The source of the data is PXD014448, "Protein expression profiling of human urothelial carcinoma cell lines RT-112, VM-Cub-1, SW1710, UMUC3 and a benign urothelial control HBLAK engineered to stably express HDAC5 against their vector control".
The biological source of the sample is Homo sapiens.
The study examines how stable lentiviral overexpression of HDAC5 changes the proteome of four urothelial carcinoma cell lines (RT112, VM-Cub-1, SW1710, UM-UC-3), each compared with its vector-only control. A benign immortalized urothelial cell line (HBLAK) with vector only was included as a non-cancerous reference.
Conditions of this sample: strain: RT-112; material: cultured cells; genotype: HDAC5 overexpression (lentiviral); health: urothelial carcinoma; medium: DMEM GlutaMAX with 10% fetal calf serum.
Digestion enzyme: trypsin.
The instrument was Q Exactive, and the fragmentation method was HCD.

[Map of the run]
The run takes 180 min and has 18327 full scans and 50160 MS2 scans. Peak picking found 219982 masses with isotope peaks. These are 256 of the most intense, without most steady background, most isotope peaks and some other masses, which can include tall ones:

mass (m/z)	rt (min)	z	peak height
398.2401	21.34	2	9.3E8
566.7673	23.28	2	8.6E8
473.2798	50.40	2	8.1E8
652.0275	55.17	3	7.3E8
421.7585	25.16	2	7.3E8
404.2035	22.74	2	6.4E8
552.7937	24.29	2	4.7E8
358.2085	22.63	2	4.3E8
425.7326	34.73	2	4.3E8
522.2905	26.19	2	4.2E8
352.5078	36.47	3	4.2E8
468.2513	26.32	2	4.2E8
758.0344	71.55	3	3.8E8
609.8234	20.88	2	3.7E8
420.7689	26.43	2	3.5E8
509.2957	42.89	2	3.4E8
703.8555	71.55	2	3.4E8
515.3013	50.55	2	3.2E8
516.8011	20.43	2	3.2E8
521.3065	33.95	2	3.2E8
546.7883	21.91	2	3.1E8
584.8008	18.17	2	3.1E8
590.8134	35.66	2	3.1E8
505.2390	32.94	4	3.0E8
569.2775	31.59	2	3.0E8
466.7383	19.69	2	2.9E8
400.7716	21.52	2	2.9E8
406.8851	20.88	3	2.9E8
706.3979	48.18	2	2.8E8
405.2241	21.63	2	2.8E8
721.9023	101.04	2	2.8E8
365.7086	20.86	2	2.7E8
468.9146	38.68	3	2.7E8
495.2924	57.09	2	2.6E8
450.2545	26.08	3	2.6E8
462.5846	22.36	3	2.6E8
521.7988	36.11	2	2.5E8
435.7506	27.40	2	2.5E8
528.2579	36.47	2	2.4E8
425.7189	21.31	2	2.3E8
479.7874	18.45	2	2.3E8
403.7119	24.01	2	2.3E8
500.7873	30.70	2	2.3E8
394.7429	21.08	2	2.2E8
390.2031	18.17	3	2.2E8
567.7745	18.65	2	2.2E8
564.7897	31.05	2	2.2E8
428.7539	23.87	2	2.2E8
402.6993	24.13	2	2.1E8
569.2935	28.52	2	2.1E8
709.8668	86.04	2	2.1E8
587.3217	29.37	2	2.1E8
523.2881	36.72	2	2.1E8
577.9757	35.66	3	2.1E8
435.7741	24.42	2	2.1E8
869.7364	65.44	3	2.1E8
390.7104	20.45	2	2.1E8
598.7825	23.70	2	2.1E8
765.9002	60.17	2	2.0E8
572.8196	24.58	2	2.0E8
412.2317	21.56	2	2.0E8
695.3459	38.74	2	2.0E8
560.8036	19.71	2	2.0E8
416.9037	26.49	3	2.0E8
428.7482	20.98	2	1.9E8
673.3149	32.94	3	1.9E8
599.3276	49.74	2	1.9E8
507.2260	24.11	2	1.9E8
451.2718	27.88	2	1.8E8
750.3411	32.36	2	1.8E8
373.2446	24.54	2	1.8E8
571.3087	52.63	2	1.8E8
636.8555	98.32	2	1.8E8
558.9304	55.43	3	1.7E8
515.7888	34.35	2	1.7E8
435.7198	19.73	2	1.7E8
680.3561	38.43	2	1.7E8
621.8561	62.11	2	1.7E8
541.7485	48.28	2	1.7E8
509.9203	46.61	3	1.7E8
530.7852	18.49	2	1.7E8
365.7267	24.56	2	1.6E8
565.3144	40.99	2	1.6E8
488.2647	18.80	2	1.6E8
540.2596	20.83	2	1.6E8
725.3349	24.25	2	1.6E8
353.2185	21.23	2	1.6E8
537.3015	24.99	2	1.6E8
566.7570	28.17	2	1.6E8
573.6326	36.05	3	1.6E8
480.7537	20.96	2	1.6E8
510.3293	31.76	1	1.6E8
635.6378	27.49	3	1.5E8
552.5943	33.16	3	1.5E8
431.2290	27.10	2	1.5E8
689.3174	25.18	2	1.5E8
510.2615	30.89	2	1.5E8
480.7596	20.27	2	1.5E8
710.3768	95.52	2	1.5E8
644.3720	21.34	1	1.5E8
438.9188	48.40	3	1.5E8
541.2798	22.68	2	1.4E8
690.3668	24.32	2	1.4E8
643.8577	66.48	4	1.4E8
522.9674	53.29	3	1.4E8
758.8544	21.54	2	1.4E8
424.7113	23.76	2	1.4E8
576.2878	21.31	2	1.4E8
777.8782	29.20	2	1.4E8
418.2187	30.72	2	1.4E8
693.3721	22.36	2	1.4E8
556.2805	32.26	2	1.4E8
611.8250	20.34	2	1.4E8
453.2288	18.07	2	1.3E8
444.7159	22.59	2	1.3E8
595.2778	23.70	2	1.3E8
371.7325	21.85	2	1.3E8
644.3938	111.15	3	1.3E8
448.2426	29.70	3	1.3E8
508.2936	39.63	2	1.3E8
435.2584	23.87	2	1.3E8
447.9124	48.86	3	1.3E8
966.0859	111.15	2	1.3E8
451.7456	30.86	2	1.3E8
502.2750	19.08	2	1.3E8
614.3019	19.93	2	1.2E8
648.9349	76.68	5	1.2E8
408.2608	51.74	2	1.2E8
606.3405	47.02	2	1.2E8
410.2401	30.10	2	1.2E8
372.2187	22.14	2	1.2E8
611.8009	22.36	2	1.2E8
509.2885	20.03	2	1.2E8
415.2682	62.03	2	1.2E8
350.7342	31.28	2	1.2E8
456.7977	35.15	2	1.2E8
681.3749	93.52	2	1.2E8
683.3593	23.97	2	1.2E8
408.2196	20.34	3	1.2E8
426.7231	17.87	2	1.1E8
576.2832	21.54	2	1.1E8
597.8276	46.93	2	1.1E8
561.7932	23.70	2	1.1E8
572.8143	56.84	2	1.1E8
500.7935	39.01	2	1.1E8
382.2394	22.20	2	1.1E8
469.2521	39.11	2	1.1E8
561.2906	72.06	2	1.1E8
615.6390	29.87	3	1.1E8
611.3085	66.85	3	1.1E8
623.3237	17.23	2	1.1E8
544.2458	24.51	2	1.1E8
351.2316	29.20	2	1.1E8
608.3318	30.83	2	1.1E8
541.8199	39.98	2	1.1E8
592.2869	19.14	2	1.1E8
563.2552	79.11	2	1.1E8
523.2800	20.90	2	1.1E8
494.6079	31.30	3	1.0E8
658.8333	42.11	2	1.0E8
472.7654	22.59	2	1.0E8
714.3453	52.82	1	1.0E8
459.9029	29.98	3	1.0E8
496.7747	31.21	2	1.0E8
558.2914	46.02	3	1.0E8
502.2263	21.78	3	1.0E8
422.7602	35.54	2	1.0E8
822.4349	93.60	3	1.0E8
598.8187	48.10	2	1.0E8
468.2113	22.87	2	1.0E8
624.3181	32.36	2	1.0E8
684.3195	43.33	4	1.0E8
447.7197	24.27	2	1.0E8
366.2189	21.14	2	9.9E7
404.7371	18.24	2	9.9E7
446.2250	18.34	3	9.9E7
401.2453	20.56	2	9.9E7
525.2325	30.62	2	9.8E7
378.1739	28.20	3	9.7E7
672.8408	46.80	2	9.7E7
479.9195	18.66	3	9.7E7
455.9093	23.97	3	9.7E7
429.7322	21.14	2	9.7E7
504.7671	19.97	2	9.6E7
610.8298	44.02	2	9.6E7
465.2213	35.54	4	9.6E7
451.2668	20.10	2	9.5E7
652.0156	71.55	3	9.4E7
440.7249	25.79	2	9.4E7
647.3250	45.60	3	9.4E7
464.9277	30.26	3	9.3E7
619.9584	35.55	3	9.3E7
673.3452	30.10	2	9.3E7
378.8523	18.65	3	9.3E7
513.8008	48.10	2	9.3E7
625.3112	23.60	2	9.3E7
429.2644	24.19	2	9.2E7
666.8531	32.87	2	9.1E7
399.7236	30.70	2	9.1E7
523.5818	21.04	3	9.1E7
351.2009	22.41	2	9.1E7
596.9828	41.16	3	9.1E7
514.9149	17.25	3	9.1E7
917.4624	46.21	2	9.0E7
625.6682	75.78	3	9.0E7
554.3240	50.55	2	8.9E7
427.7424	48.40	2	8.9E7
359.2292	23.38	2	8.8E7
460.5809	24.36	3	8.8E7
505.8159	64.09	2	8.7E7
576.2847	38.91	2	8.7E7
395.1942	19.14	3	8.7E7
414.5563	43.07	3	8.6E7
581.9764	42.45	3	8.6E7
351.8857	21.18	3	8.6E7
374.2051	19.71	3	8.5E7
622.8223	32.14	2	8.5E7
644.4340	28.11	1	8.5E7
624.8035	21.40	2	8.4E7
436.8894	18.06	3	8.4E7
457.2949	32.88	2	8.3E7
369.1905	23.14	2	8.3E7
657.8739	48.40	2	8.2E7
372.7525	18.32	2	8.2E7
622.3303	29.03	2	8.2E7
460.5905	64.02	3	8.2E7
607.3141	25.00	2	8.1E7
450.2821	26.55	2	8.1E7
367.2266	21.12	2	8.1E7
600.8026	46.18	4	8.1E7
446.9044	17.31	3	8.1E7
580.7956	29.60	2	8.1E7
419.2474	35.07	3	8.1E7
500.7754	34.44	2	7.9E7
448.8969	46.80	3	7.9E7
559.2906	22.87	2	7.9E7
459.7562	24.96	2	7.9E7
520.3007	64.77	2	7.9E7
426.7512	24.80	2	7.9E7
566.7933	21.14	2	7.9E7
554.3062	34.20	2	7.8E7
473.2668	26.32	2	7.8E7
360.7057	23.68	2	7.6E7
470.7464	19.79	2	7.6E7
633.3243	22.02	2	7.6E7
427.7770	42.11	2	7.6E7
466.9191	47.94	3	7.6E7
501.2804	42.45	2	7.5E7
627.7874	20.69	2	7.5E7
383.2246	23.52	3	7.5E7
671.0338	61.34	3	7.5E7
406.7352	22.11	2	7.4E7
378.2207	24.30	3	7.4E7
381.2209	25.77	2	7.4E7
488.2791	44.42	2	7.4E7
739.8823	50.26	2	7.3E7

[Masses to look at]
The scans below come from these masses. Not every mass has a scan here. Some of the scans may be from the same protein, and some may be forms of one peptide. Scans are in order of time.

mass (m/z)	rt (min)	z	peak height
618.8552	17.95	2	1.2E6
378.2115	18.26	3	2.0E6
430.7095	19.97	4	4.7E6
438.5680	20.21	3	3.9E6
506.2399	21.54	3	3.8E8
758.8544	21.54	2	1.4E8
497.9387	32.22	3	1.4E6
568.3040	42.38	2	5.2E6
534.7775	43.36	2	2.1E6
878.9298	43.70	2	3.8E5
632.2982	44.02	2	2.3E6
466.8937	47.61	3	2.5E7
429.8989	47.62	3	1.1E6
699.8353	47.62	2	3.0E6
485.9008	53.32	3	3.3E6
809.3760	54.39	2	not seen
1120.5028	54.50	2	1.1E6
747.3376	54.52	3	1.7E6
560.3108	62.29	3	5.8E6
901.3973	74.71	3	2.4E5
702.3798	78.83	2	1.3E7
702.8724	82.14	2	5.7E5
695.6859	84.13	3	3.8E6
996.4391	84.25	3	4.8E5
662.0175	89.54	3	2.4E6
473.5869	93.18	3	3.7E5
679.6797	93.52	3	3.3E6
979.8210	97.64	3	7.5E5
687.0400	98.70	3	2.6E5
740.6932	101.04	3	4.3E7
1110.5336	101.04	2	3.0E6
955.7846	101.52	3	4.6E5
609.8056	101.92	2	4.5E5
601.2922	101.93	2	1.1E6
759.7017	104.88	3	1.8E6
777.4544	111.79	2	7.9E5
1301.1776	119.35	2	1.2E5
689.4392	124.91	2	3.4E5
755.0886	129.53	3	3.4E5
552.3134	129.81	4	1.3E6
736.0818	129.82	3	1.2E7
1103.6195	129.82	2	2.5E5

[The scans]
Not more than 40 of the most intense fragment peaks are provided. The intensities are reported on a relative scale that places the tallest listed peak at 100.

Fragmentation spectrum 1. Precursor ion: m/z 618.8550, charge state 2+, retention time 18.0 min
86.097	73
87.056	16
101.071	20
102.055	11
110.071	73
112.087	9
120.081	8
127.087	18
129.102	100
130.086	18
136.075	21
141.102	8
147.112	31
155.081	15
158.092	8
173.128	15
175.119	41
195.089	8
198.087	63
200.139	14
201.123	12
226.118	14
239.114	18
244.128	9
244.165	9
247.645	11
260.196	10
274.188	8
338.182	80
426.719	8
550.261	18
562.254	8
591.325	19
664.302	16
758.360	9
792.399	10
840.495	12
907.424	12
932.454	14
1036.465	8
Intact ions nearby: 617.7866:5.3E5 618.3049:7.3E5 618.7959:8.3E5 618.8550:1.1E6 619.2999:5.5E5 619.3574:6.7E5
Ions assigned:
  147.11 y1 +K
  260.20 y2 +I
  840.50 y7
  155.08 b2 +GP
  129.10 y1-H2O
  130.09 y1-NH3
  127.09 a2
  86.10 L/I immonium
  87.06 N immonium
  101.07 Q immonium
  110.07 H immonium
Candidate: GPNKHTLTQIK
How sure: 90%

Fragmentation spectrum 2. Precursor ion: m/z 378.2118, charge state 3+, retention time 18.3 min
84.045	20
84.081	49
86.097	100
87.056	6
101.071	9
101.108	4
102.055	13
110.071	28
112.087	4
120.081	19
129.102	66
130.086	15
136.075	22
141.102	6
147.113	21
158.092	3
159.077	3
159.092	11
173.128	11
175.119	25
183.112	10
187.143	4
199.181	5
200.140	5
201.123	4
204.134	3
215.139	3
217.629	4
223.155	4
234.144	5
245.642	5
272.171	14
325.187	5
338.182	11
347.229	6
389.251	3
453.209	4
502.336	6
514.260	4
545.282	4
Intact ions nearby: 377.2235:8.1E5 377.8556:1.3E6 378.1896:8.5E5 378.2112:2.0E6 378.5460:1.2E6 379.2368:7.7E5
Ions assigned:
  147.11 y1 +K
  204.13 y2 +G
  338.18 y7²⁺
  545.28 b5
  129.10 y1-H2O
  130.09 y1-NH3
  101.11 a1
  84.05 E-H2O immonium
  84.08 K-NH3 immonium
  86.10 L/I immonium
  102.06 E immonium
Candidate: KSLESPLSSGK
How sure: 90%

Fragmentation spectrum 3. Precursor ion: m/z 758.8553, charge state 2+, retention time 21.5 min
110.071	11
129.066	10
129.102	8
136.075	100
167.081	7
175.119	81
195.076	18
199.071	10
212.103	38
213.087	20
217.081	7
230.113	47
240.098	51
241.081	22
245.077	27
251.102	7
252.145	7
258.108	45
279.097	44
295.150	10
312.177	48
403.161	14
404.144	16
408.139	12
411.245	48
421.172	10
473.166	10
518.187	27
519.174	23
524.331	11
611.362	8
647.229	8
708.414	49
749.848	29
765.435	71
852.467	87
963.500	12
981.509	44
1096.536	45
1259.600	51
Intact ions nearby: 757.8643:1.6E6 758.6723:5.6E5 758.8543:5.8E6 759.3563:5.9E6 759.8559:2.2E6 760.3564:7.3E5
Ions assigned:
  175.12 y1 +R
  312.18 y2 +H
  411.25 y3 +V
  524.33 y4 +I
  611.36 y5 +S
  708.41 y6 +P
  765.44 y7 +G
  852.47 y8 +S
  981.51 y9 +E
  1096.54 y10 +D
  1259.60 y11 +Y
  258.11 b2 +QE
  421.17 b3 +Y
  295.15 y2-NH3
  963.50 y9-H2O
  240.10 b2-H2O
  241.08 b2-NH3
  403.16 b3-H2O
  404.14 b3-NH3
  518.19 b4-H2O
  519.17 b4-NH3
  647.23 b5-H2O
  230.11 a2
  749.85 p-H2O²⁺
  199.07 internal-ES-H2O
  217.08 internal-ES
  245.08 internal-DE
  251.10 internal-YD-CO
  279.10 internal-YD
  408.14 internal-EYD
  110.07 H immonium
  136.08 Y immonium
Candidate: QEYDESGPSIVHR
How sure: 99%

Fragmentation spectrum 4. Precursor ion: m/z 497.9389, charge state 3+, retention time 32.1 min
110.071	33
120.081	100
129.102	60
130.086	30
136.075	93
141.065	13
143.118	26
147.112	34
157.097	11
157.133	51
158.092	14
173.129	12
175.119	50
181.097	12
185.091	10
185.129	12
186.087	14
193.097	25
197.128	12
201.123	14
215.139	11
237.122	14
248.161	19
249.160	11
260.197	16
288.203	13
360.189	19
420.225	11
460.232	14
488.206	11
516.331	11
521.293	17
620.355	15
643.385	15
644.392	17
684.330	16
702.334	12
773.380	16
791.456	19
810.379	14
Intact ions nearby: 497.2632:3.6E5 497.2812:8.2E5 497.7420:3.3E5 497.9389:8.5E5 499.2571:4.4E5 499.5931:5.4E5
Ions assigned:
  147.11 y1 +K
  248.16 y2 +T
  521.29 y5 +SVS
  620.36 y6 +V
  488.21 b4
  702.33 b6 +LT
  773.38 b7 +A
  129.10 y1-H2O
  130.09 y1-NH3
  684.33 b6-H2O
Candidate: SREDLTAVVSVSTK
How sure: 99%

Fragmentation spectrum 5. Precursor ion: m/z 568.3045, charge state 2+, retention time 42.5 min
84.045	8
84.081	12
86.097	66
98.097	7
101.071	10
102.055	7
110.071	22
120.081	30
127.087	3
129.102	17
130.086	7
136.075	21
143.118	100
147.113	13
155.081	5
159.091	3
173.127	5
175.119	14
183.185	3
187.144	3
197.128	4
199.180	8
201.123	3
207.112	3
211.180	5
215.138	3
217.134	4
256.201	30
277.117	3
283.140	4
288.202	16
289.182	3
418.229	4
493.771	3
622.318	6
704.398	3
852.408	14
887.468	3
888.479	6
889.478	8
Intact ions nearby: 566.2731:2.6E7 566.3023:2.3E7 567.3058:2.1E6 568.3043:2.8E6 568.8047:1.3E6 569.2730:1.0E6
Ions assigned:
  147.11 y1 +K
  418.23 y4 +EAA
  622.32 y6 +GF
  852.41 y8 +TE
  129.10 y1-H2O
  130.09 y1-NH3
  201.12 y2-NH3
  143.12 a1
  256.20 a2
  187.14 internal-IT-CO
  197.13 internal-IT-H2O
  215.14 internal-IT
  277.12 internal-FE
  84.05 E-H2O immonium
  84.08 K-NH3 immonium
  86.10 L/I immonium
  102.06 E immonium
  120.08 F immonium
Candidate: [Carbamidomethyl]-IITEGFEAAK
How sure: 75%

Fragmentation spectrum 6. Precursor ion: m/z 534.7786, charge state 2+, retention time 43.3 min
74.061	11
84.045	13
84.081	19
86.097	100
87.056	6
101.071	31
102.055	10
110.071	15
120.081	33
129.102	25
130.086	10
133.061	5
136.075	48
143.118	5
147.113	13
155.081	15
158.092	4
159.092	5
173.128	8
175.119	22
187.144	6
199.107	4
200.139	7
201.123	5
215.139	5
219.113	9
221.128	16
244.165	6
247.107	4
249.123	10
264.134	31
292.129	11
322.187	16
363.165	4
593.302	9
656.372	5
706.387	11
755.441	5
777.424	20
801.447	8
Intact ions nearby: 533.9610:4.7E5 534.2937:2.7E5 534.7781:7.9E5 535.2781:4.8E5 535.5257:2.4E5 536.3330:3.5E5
Ions assigned:
  175.12 y1 +R
  593.30 y5
  706.39 y6 +L
  777.42 y7 +A
  292.13 b2 +[Carbamidomethyl]-AY
  363.17 b3 +A
  158.09 y1-NH3
  101.07 a1
  264.13 a2
  219.11 internal-AF
  84.05 E-H2O immonium
  86.10 L/I immonium
  102.06 E immonium
  120.08 F immonium
  136.08 Y immonium
Candidate: [Carbamidomethyl]-AYALAFAER
How sure: 60%

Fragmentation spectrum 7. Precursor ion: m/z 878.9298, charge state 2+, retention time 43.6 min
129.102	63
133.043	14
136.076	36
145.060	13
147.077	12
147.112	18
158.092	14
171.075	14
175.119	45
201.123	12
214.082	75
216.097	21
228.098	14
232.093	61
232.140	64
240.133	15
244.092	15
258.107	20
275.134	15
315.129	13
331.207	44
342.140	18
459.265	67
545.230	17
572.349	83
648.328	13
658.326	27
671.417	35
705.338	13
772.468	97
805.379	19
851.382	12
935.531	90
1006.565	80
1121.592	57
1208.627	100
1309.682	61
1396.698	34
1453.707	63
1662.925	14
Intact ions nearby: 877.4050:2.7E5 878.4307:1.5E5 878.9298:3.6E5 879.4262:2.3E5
Ions assigned:
  175.12 y1 +R
  232.14 y2 +G
  331.21 y3 +V
  459.27 y4 +Q
  572.35 y5 +I
  671.42 y6 +V
  772.47 y7 +T
  935.53 y8 +Y
  1006.57 y9 +A
  1121.59 y10 +D
  1208.63 y11 +S
  1309.68 y12 +T
  1396.70 y13 +S
  1453.71 y14 +G
  232.09 b3 +SSG
  158.09 y1-NH3
  214.08 b3-H2O
  342.14 b5-H2O
  147.08 a2
  145.06 internal-SG
  201.12 internal-TV
  216.10 internal-SGA
  136.08 Y immonium
Candidate: SSGAGSTSDAYTVIQVGR with an M+1 precursor
How sure: 90%

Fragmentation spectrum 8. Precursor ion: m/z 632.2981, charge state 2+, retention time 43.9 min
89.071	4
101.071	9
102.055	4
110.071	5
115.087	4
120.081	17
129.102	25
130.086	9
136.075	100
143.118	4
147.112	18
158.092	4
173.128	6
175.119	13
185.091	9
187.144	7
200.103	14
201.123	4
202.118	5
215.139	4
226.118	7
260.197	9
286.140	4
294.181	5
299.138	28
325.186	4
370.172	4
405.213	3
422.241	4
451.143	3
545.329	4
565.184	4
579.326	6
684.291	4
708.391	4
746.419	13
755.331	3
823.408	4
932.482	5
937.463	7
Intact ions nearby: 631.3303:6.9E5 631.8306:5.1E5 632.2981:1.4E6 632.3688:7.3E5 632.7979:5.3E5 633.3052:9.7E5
Ions assigned:
  147.11 y1 +K
  260.20 y2 +I
  545.33 y5 +GDI
  708.39 y6 +Y
  937.46 y8 +ND
  129.10 y1-H2O
  130.09 y1-NH3
  299.14 a2
  286.14 internal-GDI
  451.14 internal-DYGD
  136.08 Y immonium
Candidate: YYNDYGDIIK
How sure: 99%

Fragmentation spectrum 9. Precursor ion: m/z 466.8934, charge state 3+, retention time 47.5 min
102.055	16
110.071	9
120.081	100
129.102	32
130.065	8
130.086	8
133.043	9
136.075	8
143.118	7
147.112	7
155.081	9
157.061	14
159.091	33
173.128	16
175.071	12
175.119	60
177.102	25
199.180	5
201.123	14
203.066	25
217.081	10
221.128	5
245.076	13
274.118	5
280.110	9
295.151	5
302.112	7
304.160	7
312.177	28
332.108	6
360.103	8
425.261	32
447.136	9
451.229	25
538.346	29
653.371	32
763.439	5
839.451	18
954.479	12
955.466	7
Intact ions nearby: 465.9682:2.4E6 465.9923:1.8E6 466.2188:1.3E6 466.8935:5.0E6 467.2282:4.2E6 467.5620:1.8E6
Ions assigned:
  175.12 y1 +R
  312.18 y2 +H
  425.26 y3 +I
  538.35 y4 +I
  653.37 y5 +D
  839.45 y6 +W
  954.48 y7 +D
  201.12 b2 +IS
  295.15 y2-NH3
  173.13 a2
  175.07 internal-SD-CO
  203.07 internal-SD
  217.08 internal-DE-CO
  245.08 internal-DE
  274.12 internal-DW-CO
  302.11 internal-DW
  332.11 internal-SDE
  360.10 internal-DED
  447.14 internal-SDED
  102.06 E immonium
  110.07 H immonium
  159.09 W immonium
Candidate: ISDEDWDIIHR
How sure: 99%

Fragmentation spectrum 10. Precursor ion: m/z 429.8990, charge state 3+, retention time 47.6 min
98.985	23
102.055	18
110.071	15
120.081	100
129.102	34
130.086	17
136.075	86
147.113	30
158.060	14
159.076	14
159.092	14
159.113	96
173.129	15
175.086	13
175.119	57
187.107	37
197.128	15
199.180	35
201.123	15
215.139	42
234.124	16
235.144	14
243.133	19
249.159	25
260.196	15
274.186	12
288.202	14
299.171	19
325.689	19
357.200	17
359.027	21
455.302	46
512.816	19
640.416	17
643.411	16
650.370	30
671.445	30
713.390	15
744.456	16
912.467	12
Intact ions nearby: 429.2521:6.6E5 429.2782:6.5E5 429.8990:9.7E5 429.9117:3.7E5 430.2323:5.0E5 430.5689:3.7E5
Ions assigned:
  175.12 y1 +R
  288.20 y2 +L
  650.37 y5 +PQH
  325.69 y5²⁺
  912.47 y7 +DF
  249.16 a2
  110.07 H immonium
  120.08 F immonium
  136.08 Y immonium
Candidate: LYVDFPQHLR
How sure: 90%

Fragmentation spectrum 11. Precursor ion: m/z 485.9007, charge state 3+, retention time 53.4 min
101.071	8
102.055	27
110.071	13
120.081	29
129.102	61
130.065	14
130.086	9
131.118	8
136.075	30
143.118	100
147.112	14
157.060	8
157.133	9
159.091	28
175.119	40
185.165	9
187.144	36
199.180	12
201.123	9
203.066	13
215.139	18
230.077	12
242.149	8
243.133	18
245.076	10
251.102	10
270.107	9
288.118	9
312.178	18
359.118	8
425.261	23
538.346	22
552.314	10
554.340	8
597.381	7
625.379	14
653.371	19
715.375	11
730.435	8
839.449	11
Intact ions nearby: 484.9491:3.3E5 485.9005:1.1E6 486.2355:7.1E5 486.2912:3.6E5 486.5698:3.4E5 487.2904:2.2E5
Compared with scan 9, the neutral mass is about 57.02 Da heavier. Shared peaks include that scan's y1, y2, y3, y4, y5 and y6.
Ions assigned:
  175.12 y1 +R
  312.18 y2 +H
  425.26 y3 +I
  538.35 y4 +I
  653.37 y5 +D
  839.45 y6 +W
  143.12 a1
  102.06 E immonium
  110.07 H immonium
  159.09 W immonium
Candidate: [Carbamidomethyl]-ISDEDWDIIHR
How sure: 50%
Alternative assignments: ISDE[Carbamidomethyl]DWDIIHR (prob. 5%); ISDED[Carbamidomethyl]WDIIHR (prob. 5%); ISD[Carbamidomethyl]EDWDIIHR (prob. 5%)
Same sequence; the site is what is uncertain.

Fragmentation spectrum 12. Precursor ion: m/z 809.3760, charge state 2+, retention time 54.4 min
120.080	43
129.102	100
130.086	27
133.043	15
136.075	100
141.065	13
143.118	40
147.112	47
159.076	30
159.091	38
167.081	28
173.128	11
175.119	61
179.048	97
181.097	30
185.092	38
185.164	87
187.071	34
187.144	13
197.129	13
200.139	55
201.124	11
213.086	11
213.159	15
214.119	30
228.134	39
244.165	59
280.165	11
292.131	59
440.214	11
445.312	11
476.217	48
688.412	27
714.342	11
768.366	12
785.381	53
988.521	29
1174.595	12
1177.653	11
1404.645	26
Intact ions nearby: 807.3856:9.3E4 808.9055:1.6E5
Ions assigned:
  179.05 y1 +C[Carbamidomethyl]
  292.13 y2 +I
  476.22 y4 +PS
  228.13 b2 +[Carbamidomethyl]-AV
  714.34 b7
  785.38 b8 +A
  440.21 b4-H2O
  200.14 a2
  133.04 C(cam) immonium
Candidate: [Carbamidomethyl]-AVTEGAQAVEEPSIC[Carbamidomethyl]
How sure: 30%

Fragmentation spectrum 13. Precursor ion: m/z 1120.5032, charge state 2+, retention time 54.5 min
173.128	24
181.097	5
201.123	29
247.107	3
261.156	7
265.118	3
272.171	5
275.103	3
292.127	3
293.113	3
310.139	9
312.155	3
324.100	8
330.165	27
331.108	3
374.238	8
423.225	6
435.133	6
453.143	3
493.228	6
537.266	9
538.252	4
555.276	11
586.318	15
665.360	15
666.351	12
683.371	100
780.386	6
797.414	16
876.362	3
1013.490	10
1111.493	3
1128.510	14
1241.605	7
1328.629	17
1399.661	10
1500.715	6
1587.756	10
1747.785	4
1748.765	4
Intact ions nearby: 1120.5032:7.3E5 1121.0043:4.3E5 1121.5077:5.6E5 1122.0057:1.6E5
Ions assigned:
  261.16 y2 +NK
  374.24 y3 +L
  586.32 y5 +PD
  683.37 y6 +P
  797.41 y7 +N
  1013.49 y9 +SE
  1128.51 y10 +D
  1241.61 y11 +I
  1328.63 y12 +S
  1399.66 y13 +A
  1500.72 y14 +T
  1587.76 y15 +S
  1747.79 y16 +C[Carbamidomethyl]
  201.12 b2 +SL
  330.17 b3 +E
  493.23 b4 +Y
  665.36 y6-H2O
  666.35 y6-NH3
  780.39 y7-NH3
  312.16 b3-H2O
  173.13 a2
  1111.49 p-H2O²⁺
  265.12 internal-EY-CO
  275.10 internal-EY-H2O
  293.11 internal-EY
  310.14 internal-PPD
  324.10 internal-YC[Carbamidomethyl]
  423.23 internal-PPDL
  435.13 internal-EYC[Carbamidomethyl]-H2O
  453.14 internal-EYC[Carbamidomethyl]
  537.27 internal-PPDLN
Candidate: SLEYC[Carbamidomethyl]STASIDSENPPDLNK
How sure: 99%

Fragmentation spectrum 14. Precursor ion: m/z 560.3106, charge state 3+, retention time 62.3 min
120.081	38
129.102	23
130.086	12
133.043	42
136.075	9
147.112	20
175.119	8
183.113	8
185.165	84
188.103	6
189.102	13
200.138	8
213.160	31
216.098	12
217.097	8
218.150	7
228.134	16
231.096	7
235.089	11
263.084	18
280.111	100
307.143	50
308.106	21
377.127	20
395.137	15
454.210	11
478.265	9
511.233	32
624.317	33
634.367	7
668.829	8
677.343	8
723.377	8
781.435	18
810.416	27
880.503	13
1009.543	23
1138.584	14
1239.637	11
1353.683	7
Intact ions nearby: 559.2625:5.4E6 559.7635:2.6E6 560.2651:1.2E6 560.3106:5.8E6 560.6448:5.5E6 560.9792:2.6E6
Ions assigned:
  147.11 y1 +K
  218.15 y2 +A
  478.27 y4 +PY
  634.37 y5 +R
  781.44 y6 +F
  880.50 y7 +V
  1009.54 y8 +E
  1138.58 y9 +E
  1239.64 y10 +T
  1353.68 y11 +N
  677.34 y11²⁺
  213.16 b2 +LV
  129.10 y1-H2O
  130.09 y1-NH3
  200.14 y2-H2O
  668.83 y11-NH3²⁺
  185.17 a2
  120.08 F immonium
  136.08 Y immonium
Candidate: LVINTEEVFRPYAK
How sure: 99%
Probable co-eluting peptide: C[Carbamidomethyl]FSVLGFC[Carbamidomethyl]K/2 at m/z 559.26, with y2 307.14, b2 308.11, b3 395.14, y3 454.21, y4 511.23, y5 624.32, y7 810.42

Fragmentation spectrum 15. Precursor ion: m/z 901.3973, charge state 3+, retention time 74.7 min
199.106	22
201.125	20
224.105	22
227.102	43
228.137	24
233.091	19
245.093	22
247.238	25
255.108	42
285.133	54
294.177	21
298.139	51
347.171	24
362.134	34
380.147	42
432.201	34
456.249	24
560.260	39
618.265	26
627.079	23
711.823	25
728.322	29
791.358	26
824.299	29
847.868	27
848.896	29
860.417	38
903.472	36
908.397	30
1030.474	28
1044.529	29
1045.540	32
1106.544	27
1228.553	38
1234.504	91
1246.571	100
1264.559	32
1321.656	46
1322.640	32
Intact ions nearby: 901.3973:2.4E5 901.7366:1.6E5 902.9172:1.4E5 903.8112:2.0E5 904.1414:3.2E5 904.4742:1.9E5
Ions assigned:
  285.13 b2 +FH
  432.20 b3 +F
  560.26 b4 +Q
  1246.57 b11
  1228.55 b11-H2O
  728.32 b13-NH3²⁺
  298.14 internal-PEA
Candidate: FHFQGPC[Carbamidomethyl]GTTLPEALAC[Carbamidomethyl]HENETVS
How sure: 35%

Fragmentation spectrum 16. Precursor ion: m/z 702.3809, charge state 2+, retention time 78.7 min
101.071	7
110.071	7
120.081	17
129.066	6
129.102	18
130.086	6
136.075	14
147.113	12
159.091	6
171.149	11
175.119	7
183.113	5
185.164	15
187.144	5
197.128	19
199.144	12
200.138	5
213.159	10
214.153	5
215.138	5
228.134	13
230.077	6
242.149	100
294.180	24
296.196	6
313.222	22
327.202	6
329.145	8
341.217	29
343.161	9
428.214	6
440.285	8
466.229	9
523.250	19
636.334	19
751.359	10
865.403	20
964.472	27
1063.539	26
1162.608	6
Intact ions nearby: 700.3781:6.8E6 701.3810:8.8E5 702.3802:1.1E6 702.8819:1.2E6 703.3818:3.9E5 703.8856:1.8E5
Ions assigned:
  147.11 y1 +K
  294.18 y2 +F
  466.23 y4 +GD
  523.25 y5 +G
  636.33 y6 +L
  751.36 y7 +D
  865.40 y8 +N
  964.47 y9 +V
  1063.54 y10 +V
  1162.61 y11 +V
  129.07 b2 +GA
  242.15 b3 +L
  341.22 b4 +V
  440.29 b5 +V
  129.10 y1-H2O
  130.09 y1-NH3
  101.07 a2
  214.15 a3
  313.22 a4
  171.15 internal-VV-CO
  185.16 internal-LV-CO
  199.14 internal-VV
  213.16 internal-LV
  228.13 internal-LGG
  230.08 internal-ND
  329.15 internal-VND
  343.16 internal-NDL
  428.21 internal-VVND
  120.08 F immonium
Candidate: GALVVVNDLGGDFK
How sure: 99%

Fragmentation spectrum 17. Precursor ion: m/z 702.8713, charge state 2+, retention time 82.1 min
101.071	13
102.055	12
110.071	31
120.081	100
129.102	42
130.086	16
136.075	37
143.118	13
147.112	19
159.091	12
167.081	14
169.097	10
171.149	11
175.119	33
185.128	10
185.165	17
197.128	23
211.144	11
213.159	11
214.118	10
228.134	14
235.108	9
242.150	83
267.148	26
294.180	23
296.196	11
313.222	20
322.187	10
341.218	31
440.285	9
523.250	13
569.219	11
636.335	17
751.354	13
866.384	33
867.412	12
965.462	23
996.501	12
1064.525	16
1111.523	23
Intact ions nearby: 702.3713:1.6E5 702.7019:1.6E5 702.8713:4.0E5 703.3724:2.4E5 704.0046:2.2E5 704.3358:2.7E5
Relative to scan 16, this peptide measures about 0.98 Da heavier. The peaks in common include scan 16's b3, b4, b5, y1, y2, y5, y6 and y7. Shifted by that mass: that scan's y8 to 866.38, y9 to 965.46, y10 to 1064.53.
Ions assigned:
  147.11 y1 +K
  294.18 y2 +F
  523.25 y5 +GGD
  636.34 y6 +L
  751.35 y7 +D
  866.38 y8 +N[Deamidated]
  965.46 y9 +V
  1064.53 y10 +V
  242.15 b3 +GAL
  341.22 b4 +V
  440.29 b5 +V
  129.10 y1-H2O
  130.09 y1-NH3
  101.07 a2
  313.22 a4
  185.13 internal-AL
  185.17 internal-LV-CO
  213.16 internal-LV
  228.13 internal-LGG
  120.08 F immonium
Candidate: GALVVVN[Deamidated]DLGGDFK
How sure: 99%

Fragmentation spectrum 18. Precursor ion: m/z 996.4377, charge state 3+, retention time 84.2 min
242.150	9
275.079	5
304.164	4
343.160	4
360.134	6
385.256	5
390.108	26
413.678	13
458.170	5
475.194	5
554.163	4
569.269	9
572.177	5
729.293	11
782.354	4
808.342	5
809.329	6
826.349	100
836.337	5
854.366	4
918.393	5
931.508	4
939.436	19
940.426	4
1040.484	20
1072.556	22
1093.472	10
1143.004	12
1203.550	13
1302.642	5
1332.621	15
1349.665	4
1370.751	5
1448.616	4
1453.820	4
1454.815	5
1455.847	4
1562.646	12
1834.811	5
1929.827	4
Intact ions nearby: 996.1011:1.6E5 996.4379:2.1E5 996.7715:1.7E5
Ions assigned:
  569.27 y5
  729.29 y6 +C[Carbamidomethyl]
  826.35 y7 +P
  413.68 y7²⁺
  939.44 y8 +L
  1040.48 y9 +T
  1203.55 y10 +Y
  1562.65 y13 +DDE
  1834.81 y16 +GSK
  1093.47 y19²⁺ +FGF
  1143.00 y20²⁺ +V
  360.13 b3 +AQC[Carbamidomethyl]
  808.34 y7-H2O
  809.33 y7-NH3
  572.18 b5-NH3
  1929.83 b17-NH3
  275.08 internal-C[Carbamidomethyl]N
  304.16 internal-VFG
  343.16 internal-NDI
  390.11 internal-C[Carbamidomethyl]ND
Candidate: AQC[Carbamidomethyl]NDIVFGFGSKDDEYTLPC[Carbamidomethyl]SSGYR with an M+1 precursor
How sure: 85%

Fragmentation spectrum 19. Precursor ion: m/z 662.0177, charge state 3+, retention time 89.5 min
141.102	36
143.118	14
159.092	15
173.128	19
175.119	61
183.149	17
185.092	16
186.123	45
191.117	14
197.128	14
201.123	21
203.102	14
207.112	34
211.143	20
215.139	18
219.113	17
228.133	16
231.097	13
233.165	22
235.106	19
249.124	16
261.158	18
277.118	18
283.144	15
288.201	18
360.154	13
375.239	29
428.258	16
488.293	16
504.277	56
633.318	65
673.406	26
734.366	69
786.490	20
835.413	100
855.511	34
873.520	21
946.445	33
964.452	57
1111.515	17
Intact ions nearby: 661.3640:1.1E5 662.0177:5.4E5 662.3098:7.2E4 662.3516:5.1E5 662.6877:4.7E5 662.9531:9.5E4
Ions assigned:
  175.12 y1 +R
  288.20 y2 +L
  375.24 y3 +S
  504.28 y4 +E
  633.32 y5 +E
  734.37 y6 +T
  835.41 y7 +T
  964.45 y8 +E
  1111.52 y9 +F
  186.12 b1 +[Carbamidomethyl]-K
  673.41 b6
  786.49 b7 +L
  873.52 b8 +S
  946.45 y8-H2O
  141.10 b2-H2O²⁺
  428.26 b3-H2O
  855.51 b8-H2O
  173.13 internal-LS-CO
  185.09 internal-TT-H2O
  201.12 internal-LS
  203.10 internal-TT
  207.11 internal-SF-CO
  228.13 internal-IGG
  231.10 internal-ET
  233.17 internal-LF-CO
  235.11 internal-SF
  249.12 internal-FE-CO
  261.16 internal-LF
  277.12 internal-FE
Candidate: [Carbamidomethyl]-KLFIGGLSFETTEESLR
How sure: 70%

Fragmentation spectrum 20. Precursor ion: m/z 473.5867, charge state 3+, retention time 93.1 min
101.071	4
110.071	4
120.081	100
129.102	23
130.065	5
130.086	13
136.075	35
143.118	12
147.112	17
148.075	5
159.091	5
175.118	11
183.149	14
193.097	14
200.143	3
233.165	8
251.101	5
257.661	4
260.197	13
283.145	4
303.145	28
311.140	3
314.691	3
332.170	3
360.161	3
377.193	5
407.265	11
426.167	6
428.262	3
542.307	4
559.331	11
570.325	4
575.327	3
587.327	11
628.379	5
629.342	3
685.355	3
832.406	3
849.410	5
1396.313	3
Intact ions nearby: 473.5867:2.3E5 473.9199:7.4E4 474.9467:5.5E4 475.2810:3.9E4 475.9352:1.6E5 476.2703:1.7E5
Ions assigned:
  147.11 y1 +K
  260.20 y2 +L
  407.27 y3 +F
  570.33 y4 +Y
  685.36 y5 +D
  377.19 b2 +[Carbamidomethyl]-YR
  587.33 b4 +PL
  129.10 y1-H2O
  130.09 y1-NH3
  360.16 b2-NH3
  832.41 b6-NH3
  193.10 a1
  559.33 a4
  283.15 internal-YF-CO
  311.14 internal-YF
  426.17 internal-FDY
  120.08 F immonium
  136.08 Y immonium
Candidate: [Carbamidomethyl]-YRPLFDYFLK
How sure: 70%

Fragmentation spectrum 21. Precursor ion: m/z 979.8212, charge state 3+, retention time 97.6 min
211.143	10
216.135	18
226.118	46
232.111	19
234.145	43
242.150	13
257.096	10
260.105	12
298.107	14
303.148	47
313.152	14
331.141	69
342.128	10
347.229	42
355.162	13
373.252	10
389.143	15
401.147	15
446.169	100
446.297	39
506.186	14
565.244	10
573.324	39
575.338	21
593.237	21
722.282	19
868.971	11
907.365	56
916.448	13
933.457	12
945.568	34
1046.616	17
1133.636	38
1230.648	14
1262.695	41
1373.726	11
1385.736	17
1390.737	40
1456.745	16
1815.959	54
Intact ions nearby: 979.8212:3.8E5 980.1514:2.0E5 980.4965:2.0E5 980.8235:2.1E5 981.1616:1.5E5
Ions assigned:
  234.15 y2 +SK
  347.23 y3 +L
  446.30 y4 +V
  575.34 y5 +E
  945.57 y9
  1046.62 y10 +T
  1133.64 y11 +S
  1262.70 y12 +E
  1390.74 y13 +Q
  1815.96 y17
  331.14 b2 +[Carbamidomethyl]-IC[Carbamidomethyl]
  446.17 b3 +D
  593.24 b4 +F
  722.28 b5 +E
  907.37 b7 +NA
  216.14 y2-H2O
  1373.73 y13-NH3
  303.15 a2
  565.24 a4
  226.12 internal-PQ
  242.15 internal-IQ
  313.15 internal-PQS
  506.19 internal-DFEN
Candidate: [Carbamidomethyl]-IC[Carbamidomethyl]DFENASKPQSIQESTGSIIEVLSK
How sure: 90%

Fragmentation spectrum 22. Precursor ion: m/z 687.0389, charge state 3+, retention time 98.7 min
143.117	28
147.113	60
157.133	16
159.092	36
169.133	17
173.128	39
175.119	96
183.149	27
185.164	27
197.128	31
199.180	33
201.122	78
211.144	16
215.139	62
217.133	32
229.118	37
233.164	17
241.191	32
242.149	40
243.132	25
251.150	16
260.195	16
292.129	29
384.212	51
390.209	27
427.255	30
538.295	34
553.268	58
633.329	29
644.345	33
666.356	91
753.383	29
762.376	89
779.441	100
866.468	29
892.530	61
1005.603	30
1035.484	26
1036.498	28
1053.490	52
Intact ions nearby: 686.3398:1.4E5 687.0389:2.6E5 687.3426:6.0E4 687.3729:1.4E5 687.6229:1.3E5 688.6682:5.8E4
Ions assigned:
  175.12 y1 +R
  538.30 y4 +VTY
  666.36 y5 +Q
  779.44 y6 +L
  892.53 y7 +L
  1005.60 y8 +L
  251.15 b2 +HL
  633.33 b6
  762.38 b7 +E
  1053.49 b9 +YQ
  1035.48 b9-H2O
Candidate: HLGPVEEYQLLLQVTYR with an M+1 precursor
How sure: 99%

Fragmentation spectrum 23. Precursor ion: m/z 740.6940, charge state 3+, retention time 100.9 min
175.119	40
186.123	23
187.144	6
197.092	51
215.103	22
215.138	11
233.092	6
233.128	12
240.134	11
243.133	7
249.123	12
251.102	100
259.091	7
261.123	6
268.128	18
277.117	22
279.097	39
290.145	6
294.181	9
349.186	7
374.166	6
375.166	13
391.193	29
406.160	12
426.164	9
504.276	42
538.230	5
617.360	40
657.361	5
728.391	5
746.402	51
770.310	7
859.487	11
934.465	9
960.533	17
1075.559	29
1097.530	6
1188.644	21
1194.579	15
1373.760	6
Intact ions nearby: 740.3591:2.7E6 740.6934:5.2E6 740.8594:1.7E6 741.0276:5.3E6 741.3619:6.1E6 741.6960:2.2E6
Ions assigned:
  175.12 y1 +R
  290.15 y2 +D
  391.19 y3 +T
  504.28 y4 +I
  617.36 y5 +I
  746.40 y6 +E
  859.49 y7 +I
  960.53 y8 +T
  1075.56 y9 +D
  1188.64 y10 +I
  1373.76 y12 +GK
  279.10 b2 +DY
  426.16 b3 +F
  374.17 y3-NH3
  728.39 y6-H2O
  251.10 a2
  186.12 internal-GK
  187.14 internal-TI-CO
  215.14 internal-TI
  243.13 internal-IE
  249.12 internal-FE-CO
  259.09 internal-EE
  277.12 internal-FE
  349.19 internal-YGK
  406.16 internal-FEE
Candidate: DYFEEYGKIDTIEIITDR
How sure: 99%

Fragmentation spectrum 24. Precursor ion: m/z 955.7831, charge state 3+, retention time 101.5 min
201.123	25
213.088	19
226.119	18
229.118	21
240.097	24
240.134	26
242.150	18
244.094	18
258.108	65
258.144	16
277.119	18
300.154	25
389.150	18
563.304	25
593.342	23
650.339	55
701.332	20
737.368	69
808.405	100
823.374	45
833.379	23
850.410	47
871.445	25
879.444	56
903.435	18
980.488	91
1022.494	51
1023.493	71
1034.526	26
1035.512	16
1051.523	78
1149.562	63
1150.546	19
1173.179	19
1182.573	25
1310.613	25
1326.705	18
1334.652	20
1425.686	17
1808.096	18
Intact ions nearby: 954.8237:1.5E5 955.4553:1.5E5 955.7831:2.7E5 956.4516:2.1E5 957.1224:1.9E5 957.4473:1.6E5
Ions assigned:
  563.30 y5
  650.34 y6 +S
  737.37 y7 +S
  808.41 y8 +A
  879.44 y9 +A
  980.49 y10 +T
  1051.52 y11 +A
  1182.57 y12 +M
  1035.51 b8
  1150.55 b9 +D
  258.14 y2-H2O
  833.38 b6-H2O
  201.12 internal-SL
  229.12 internal-LD
  240.10 internal-EQ-H2O
  258.11 internal-EQ
  277.12 internal-FE
  300.15 internal-ALD
  389.15 internal-QEM
Candidate: EK[Carboxymethyl]LC[Carbamidomethyl]YVALDFEQEMATAASSSSLEK
How sure: 25%

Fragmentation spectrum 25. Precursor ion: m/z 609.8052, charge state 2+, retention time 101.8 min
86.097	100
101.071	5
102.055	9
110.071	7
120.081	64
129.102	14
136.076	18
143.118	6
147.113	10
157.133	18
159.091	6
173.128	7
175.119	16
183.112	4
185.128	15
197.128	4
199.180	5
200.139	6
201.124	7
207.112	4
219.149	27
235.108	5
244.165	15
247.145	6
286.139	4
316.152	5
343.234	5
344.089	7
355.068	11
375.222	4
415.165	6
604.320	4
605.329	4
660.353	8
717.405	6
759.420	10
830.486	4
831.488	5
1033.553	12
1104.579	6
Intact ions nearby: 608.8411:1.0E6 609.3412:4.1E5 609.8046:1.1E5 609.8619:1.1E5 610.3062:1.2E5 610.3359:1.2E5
Ions assigned:
  147.11 y1 +K
  375.22 y3 +LD
  660.35 y6 +ADV
  759.42 y7 +V
  129.10 y1-H2O
  286.14 internal-VAD
  86.10 L/I immonium
  102.06 E immonium
Candidate: C[Carbamidomethyl]EAVVADVLDK
How sure: 90%

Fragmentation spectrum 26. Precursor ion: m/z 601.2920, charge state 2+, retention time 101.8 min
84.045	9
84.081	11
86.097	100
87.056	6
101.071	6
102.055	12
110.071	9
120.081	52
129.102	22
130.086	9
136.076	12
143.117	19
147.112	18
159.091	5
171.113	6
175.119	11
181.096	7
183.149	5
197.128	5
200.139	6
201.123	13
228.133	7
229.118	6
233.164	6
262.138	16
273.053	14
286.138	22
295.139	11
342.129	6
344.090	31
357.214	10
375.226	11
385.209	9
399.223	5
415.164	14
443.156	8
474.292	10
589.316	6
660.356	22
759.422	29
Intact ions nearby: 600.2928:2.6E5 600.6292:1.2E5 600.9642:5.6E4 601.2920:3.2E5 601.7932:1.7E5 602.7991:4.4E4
Compared with scan 25, the neutral mass is about 17.03 Da lighter. The peaks in common include scan 25's y1, y3, y6 and y7.
Ions assigned:
  147.11 y1 +K
  262.14 y2 +D
  375.23 y3 +L
  474.29 y4 +V
  589.32 y5 +D
  660.36 y6 +A
  759.42 y7 +V
  273.05 b2 +C[Pyro-carbamidomethyl]E
  344.09 b3 +A
  443.16 b4 +V
  129.10 y1-H2O
  130.09 y1-NH3
  357.21 y3-H2O
  415.16 a4
  143.12 internal-AV-CO
  171.11 internal-AV
  201.12 internal-LD-CO
  229.12 internal-LD
  286.14 internal-VAD
  385.21 internal-VVAD
  399.22 internal-EAVV
  84.05 E-H2O immonium
  84.08 K-NH3 immonium
  86.10 L/I immonium
  102.06 E immonium
Candidate: C[Pyro-carbamidomethyl]EAVVADVLDK
How sure: 75%

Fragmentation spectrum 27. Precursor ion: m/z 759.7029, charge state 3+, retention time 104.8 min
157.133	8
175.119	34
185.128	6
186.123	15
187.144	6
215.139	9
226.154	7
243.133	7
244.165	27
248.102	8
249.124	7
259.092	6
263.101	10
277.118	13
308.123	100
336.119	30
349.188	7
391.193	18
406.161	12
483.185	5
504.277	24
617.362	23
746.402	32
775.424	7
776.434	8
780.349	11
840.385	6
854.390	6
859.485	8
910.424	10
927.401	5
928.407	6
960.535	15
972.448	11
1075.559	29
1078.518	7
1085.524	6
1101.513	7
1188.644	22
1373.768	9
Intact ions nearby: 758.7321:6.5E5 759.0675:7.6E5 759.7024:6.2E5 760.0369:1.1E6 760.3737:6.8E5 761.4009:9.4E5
Relative to scan 23, this peptide measures about 57.03 Da heavier. The peaks in common include that scan's y4, y5, y6, y7, y8, y9, y10 and y12. Moved by the same mass: scan 23's b2 to 336.12, b3 to 483.19.
Ions assigned:
  175.12 y1 +R
  391.19 y3 +TD
  504.28 y4 +I
  617.36 y5 +I
  746.40 y6 +E
  859.49 y7 +I
  960.54 y8 +T
  1075.56 y9 +D
  1188.64 y10 +I
  1373.77 y12 +GK
  336.12 b2 +[Carbamidomethyl]-DY
  483.19 b3 +F
  308.12 a2
  186.12 internal-GK
  187.14 internal-TI-CO
  215.14 internal-TI
  243.13 internal-IE
  249.12 internal-FE-CO
  259.09 internal-EE
  277.12 internal-FE
  349.19 internal-YGK
  406.16 internal-FEE
Candidate: [Carbamidomethyl]-DYFEEYGKIDTIEIITDR
How sure: 70%

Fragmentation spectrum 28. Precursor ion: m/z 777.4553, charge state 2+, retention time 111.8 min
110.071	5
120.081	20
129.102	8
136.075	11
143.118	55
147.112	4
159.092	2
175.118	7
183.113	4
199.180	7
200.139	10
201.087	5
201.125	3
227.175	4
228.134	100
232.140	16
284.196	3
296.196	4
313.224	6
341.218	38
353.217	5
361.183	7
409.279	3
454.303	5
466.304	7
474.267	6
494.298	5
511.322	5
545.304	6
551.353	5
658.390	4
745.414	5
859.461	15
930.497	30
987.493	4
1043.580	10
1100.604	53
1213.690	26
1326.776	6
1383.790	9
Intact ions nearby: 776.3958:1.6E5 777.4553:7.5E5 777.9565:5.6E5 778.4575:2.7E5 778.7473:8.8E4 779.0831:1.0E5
Ions assigned:
  175.12 y1 +R
  232.14 y2 +G
  361.18 y3 +E
  474.27 y4 +I
  545.30 y5 +A
  658.39 y6 +L
  745.41 y7 +S
  859.46 y8 +N
  930.50 y9 +A
  1043.58 y10 +L
  1100.60 y11 +G
  1213.69 y12 +L
  1326.78 y13 +L
  1383.79 y14 +G
  228.13 b2 +[Carbamidomethyl]-LG
  341.22 b3 +L
  454.30 b4 +L
  511.32 b5 +G
  143.12 a1
  200.14 a2
  313.22 a3
  183.11 internal-SL-H2O
  199.18 internal-LL-CO
  201.13 internal-SL
  227.18 internal-LL
  284.20 internal-GLL
Candidate: [Carbamidomethyl]-LGLLGLANSLAIEGR
How sure: 85%

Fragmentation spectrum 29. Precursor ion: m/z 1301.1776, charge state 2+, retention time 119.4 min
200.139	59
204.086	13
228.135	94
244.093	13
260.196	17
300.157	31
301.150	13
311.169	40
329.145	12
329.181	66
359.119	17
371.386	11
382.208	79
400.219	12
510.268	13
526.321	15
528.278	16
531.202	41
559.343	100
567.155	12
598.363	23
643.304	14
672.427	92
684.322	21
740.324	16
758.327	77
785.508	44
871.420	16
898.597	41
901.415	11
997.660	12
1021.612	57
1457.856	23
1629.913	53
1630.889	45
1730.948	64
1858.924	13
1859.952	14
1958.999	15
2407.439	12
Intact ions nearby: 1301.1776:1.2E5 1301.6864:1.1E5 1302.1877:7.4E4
Ions assigned:
  260.20 y2 +LK
  559.34 y5 +GEL
  672.43 y6 +I
  785.51 y7 +I
  898.60 y8 +L
  997.66 y9 +V
  1457.86 y14
  1629.91 y16 +GD
  1730.95 y17 +T
  228.14 b2 +[Carbamidomethyl]-VA
  329.18 b3 +T
  400.22 b4 +A
  528.28 b5 +Q
  643.30 b6 +D
  758.33 b7 +D
  871.42 b8 +I
  311.17 b3-H2O
  382.21 b4-H2O
  510.27 b5-H2O
  740.32 b7-H2O
  200.14 a2
  244.09 internal-QD
  300.16 internal-IGE
  301.15 internal-TAQ
  359.12 internal-QDD
Candidate: [Carbamidomethyl]-VATAQDDITGDGTTSNVLIIGELLK
How sure: 75%

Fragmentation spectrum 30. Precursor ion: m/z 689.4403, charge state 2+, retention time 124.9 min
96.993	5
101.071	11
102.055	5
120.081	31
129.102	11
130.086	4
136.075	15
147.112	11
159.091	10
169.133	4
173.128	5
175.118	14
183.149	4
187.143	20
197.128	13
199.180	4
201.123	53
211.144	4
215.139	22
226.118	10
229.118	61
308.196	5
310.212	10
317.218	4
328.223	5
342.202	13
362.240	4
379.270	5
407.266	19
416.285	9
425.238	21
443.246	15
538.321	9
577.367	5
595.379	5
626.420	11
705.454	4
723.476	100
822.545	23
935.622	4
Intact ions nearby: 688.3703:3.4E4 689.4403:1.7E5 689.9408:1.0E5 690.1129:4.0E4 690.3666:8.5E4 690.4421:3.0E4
Ions assigned:
  147.11 y1 +K
  317.22 y3 +GL
  416.29 y4 +V
  626.42 y6 +PL
  723.48 y7 +P
  362.24 y7²⁺
  822.55 y8 +V
  935.62 y9 +L
  229.12 b2 +DL
  342.20 b3 +L
  443.25 b4 +T
  129.10 y1-H2O
  130.09 y1-NH3
  425.24 b4-H2O
  538.32 b5-H2O
  201.12 a2
  169.13 internal-VP-CO
  183.15 internal-PL-CO
  187.14 internal-LT-CO
  197.13 internal-VP
  211.14 internal-PL
  215.14 internal-LT
  308.20 internal-PPL
  310.21 internal-LVP
  328.22 internal-LLT
  407.27 internal-LVPP
  577.37 internal-PPLVGL
Candidate: DLLTLVPPLVGLK
How sure: 99%

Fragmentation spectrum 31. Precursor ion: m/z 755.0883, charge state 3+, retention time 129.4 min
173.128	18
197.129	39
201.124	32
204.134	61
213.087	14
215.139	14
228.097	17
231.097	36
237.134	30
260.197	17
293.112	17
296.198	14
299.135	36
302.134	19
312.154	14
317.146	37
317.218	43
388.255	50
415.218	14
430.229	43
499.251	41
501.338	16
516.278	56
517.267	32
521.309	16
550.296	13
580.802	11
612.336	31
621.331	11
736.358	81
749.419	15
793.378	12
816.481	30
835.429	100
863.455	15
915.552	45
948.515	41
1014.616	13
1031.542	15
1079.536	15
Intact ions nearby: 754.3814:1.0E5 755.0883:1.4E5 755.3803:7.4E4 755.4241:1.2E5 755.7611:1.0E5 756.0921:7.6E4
Ions assigned: nothing assigned
Candidate: no confident match

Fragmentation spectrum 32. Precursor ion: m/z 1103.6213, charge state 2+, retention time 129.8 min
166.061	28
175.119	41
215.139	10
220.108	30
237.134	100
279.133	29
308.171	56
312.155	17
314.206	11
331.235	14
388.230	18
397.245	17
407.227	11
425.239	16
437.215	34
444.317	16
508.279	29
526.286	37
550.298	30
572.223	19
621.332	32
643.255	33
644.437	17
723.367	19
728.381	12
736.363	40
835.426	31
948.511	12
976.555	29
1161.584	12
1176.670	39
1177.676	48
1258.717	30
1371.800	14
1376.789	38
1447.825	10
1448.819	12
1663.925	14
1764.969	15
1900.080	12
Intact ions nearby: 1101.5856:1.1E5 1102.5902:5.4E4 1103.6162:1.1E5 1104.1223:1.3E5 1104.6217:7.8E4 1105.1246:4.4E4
Ions assigned:
  331.24 y3 +AIK
  444.32 y4 +L
  644.44 y6 +SI
  1258.72 y12
  1371.80 y13 +L
  237.13 b2 +VH
  308.17 b3 +A
  437.22 b4 +E
  550.30 b5 +L
  621.33 b6 +A
  736.36 b7 +D
  835.43 b8 +V
  948.51 b9 +L
  314.21 y3-NH3
  976.56 y19-H2O²⁺
  215.14 internal-LT
Candidate: VHAELADVLTEAVVDSILAIK
How sure: 99%

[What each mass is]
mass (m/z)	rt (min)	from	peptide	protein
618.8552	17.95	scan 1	GPNKHTLTQIK	CCT6A
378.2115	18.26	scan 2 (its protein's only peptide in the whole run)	KSLESPLSSGK	IGSF9B (rests on one peptide)
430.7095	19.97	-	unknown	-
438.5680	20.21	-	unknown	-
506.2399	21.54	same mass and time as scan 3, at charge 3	QEYDESGPSIVHR	ACTG1 (or a close relative)
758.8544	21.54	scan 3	QEYDESGPSIVHR	ACTG1 (or a close relative)
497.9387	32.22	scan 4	SREDLTAVVSVSTK	TJP2
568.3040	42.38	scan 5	[Carbamidomethyl]-IITEGFEAAK (uncertain)	CCT6A, if the peptide is right
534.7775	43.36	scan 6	[Carbamidomethyl]-AYALAFAER (uncertain)	HSD17B4, if the peptide is right
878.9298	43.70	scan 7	SSGAGSTSDAYTVIQVGR with an M+1 precursor	-
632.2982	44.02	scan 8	YYNDYGDIIK	STAG1 (or a close relative)
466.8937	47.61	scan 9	ISDEDWDIIHR	HSD17B4
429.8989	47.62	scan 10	LYVDFPQHLR	STAT6
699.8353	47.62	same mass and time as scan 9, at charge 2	ISDEDWDIIHR	HSD17B4
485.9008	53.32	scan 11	[Carbamidomethyl]-ISDEDWDIIHR (uncertain)	HSD17B4, if the peptide is right
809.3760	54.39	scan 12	[Carbamidomethyl]-AVTEGAQAVEEPSIC[Carbamidomethyl] (only a guess)	NDUFS1, if the peptide is right
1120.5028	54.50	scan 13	SLEYC[Carbamidomethyl]STASIDSENPPDLNK	PRKDC
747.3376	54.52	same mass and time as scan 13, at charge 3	SLEYC[Carbamidomethyl]STASIDSENPPDLNK	PRKDC
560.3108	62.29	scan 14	LVINTEEVFRPYAK	PRKDC
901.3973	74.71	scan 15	FHFQGPC[Carbamidomethyl]GTTLPEALAC[Carbamidomethyl]HENETVS (only a guess)	-
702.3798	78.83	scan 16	GALVVVNDLGGDFK	HSD17B4
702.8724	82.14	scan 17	GALVVVN[Deamidated]DLGGDFK	HSD17B4
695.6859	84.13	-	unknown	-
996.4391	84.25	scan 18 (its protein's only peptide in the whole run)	AQC[Carbamidomethyl]NDIVFGFGSKDDEYTLPC[Carbamidomethyl]SSGYR with an M+1 precursor	ADGRF1 (rests on one peptide)
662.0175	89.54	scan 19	[Carbamidomethyl]-KLFIGGLSFETTEESLR (uncertain)	HNRNPA2B1, if the peptide is right
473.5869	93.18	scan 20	[Carbamidomethyl]-YRPLFDYFLK (uncertain)	IARS1, if the peptide is right
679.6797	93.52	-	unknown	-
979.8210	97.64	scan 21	[Carbamidomethyl]-IC[Carbamidomethyl]DFENASKPQSIQESTGSIIEVLSK	HSD17B4
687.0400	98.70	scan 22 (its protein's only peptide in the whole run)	HLGPVEEYQLLLQVTYR with an M+1 precursor	ADGRF1 (rests on one peptide)
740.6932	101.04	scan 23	DYFEEYGKIDTIEIITDR	HNRNPA2B1
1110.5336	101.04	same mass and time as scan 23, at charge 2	DYFEEYGKIDTIEIITDR	HNRNPA2B1
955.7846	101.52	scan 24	EK[Carboxymethyl]LC[Carbamidomethyl]YVALDFEQEMATAASSSSLEK (only a guess)	ACTG1 (or a close relative), if the peptide is right
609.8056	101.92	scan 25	C[Carbamidomethyl]EAVVADVLDK	HSD17B4
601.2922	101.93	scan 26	C[Pyro-carbamidomethyl]EAVVADVLDK (uncertain)	HSD17B4, if the peptide is right
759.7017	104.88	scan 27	[Carbamidomethyl]-DYFEEYGKIDTIEIITDR (uncertain)	HNRNPA2B1, if the peptide is right
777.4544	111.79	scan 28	[Carbamidomethyl]-LGLLGLANSLAIEGR	HSD17B4
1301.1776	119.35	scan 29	[Carbamidomethyl]-VATAQDDITGDGTTSNVLIIGELLK (uncertain)	CCT6A, if the peptide is right
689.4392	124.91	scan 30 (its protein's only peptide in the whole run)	DLLTLVPPLVGLK	SLC41A3 (rests on one peptide)
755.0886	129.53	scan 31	unknown	-
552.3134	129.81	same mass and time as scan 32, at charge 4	VHAELADVLTEAVVDSILAIK	CCT6A
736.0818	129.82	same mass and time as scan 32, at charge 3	VHAELADVLTEAVVDSILAIK	CCT6A
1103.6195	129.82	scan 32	VHAELADVLTEAVVDSILAIK	CCT6A

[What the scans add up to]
- Scans 1 and 32: 2 peptides of T-complex protein 1 subunit zeta (CCT6A, P40227). These scans cover residues 160-180 and 378-388 of its 531 residues. Scans 5 and 29 may belong here too.
- Scans 9, 16, 17, 21, 25 and 28: 5 peptides of Peroxisomal multifunctional enzyme type 2 (HSD17B4, P51659). These scans cover residues 33-46, 111-121, 169-183, 276-301 and 425-435 of its 736 residues. Scans 6, 11 and 26 may belong here too.
- Scans 13 and 14: 2 peptides of DNA-dependent protein kinase catalytic subunit (PRKDC, P78527). These scans cover residues 2149-2162 and 3010-3029 of its 4128 residues.
- Scans 18 and 22: 2 peptides of Adhesion G-protein coupled receptor F1 (ADGRF1, Q5T601). These scans cover residues 41-57 and 255-280 of its 910 residues.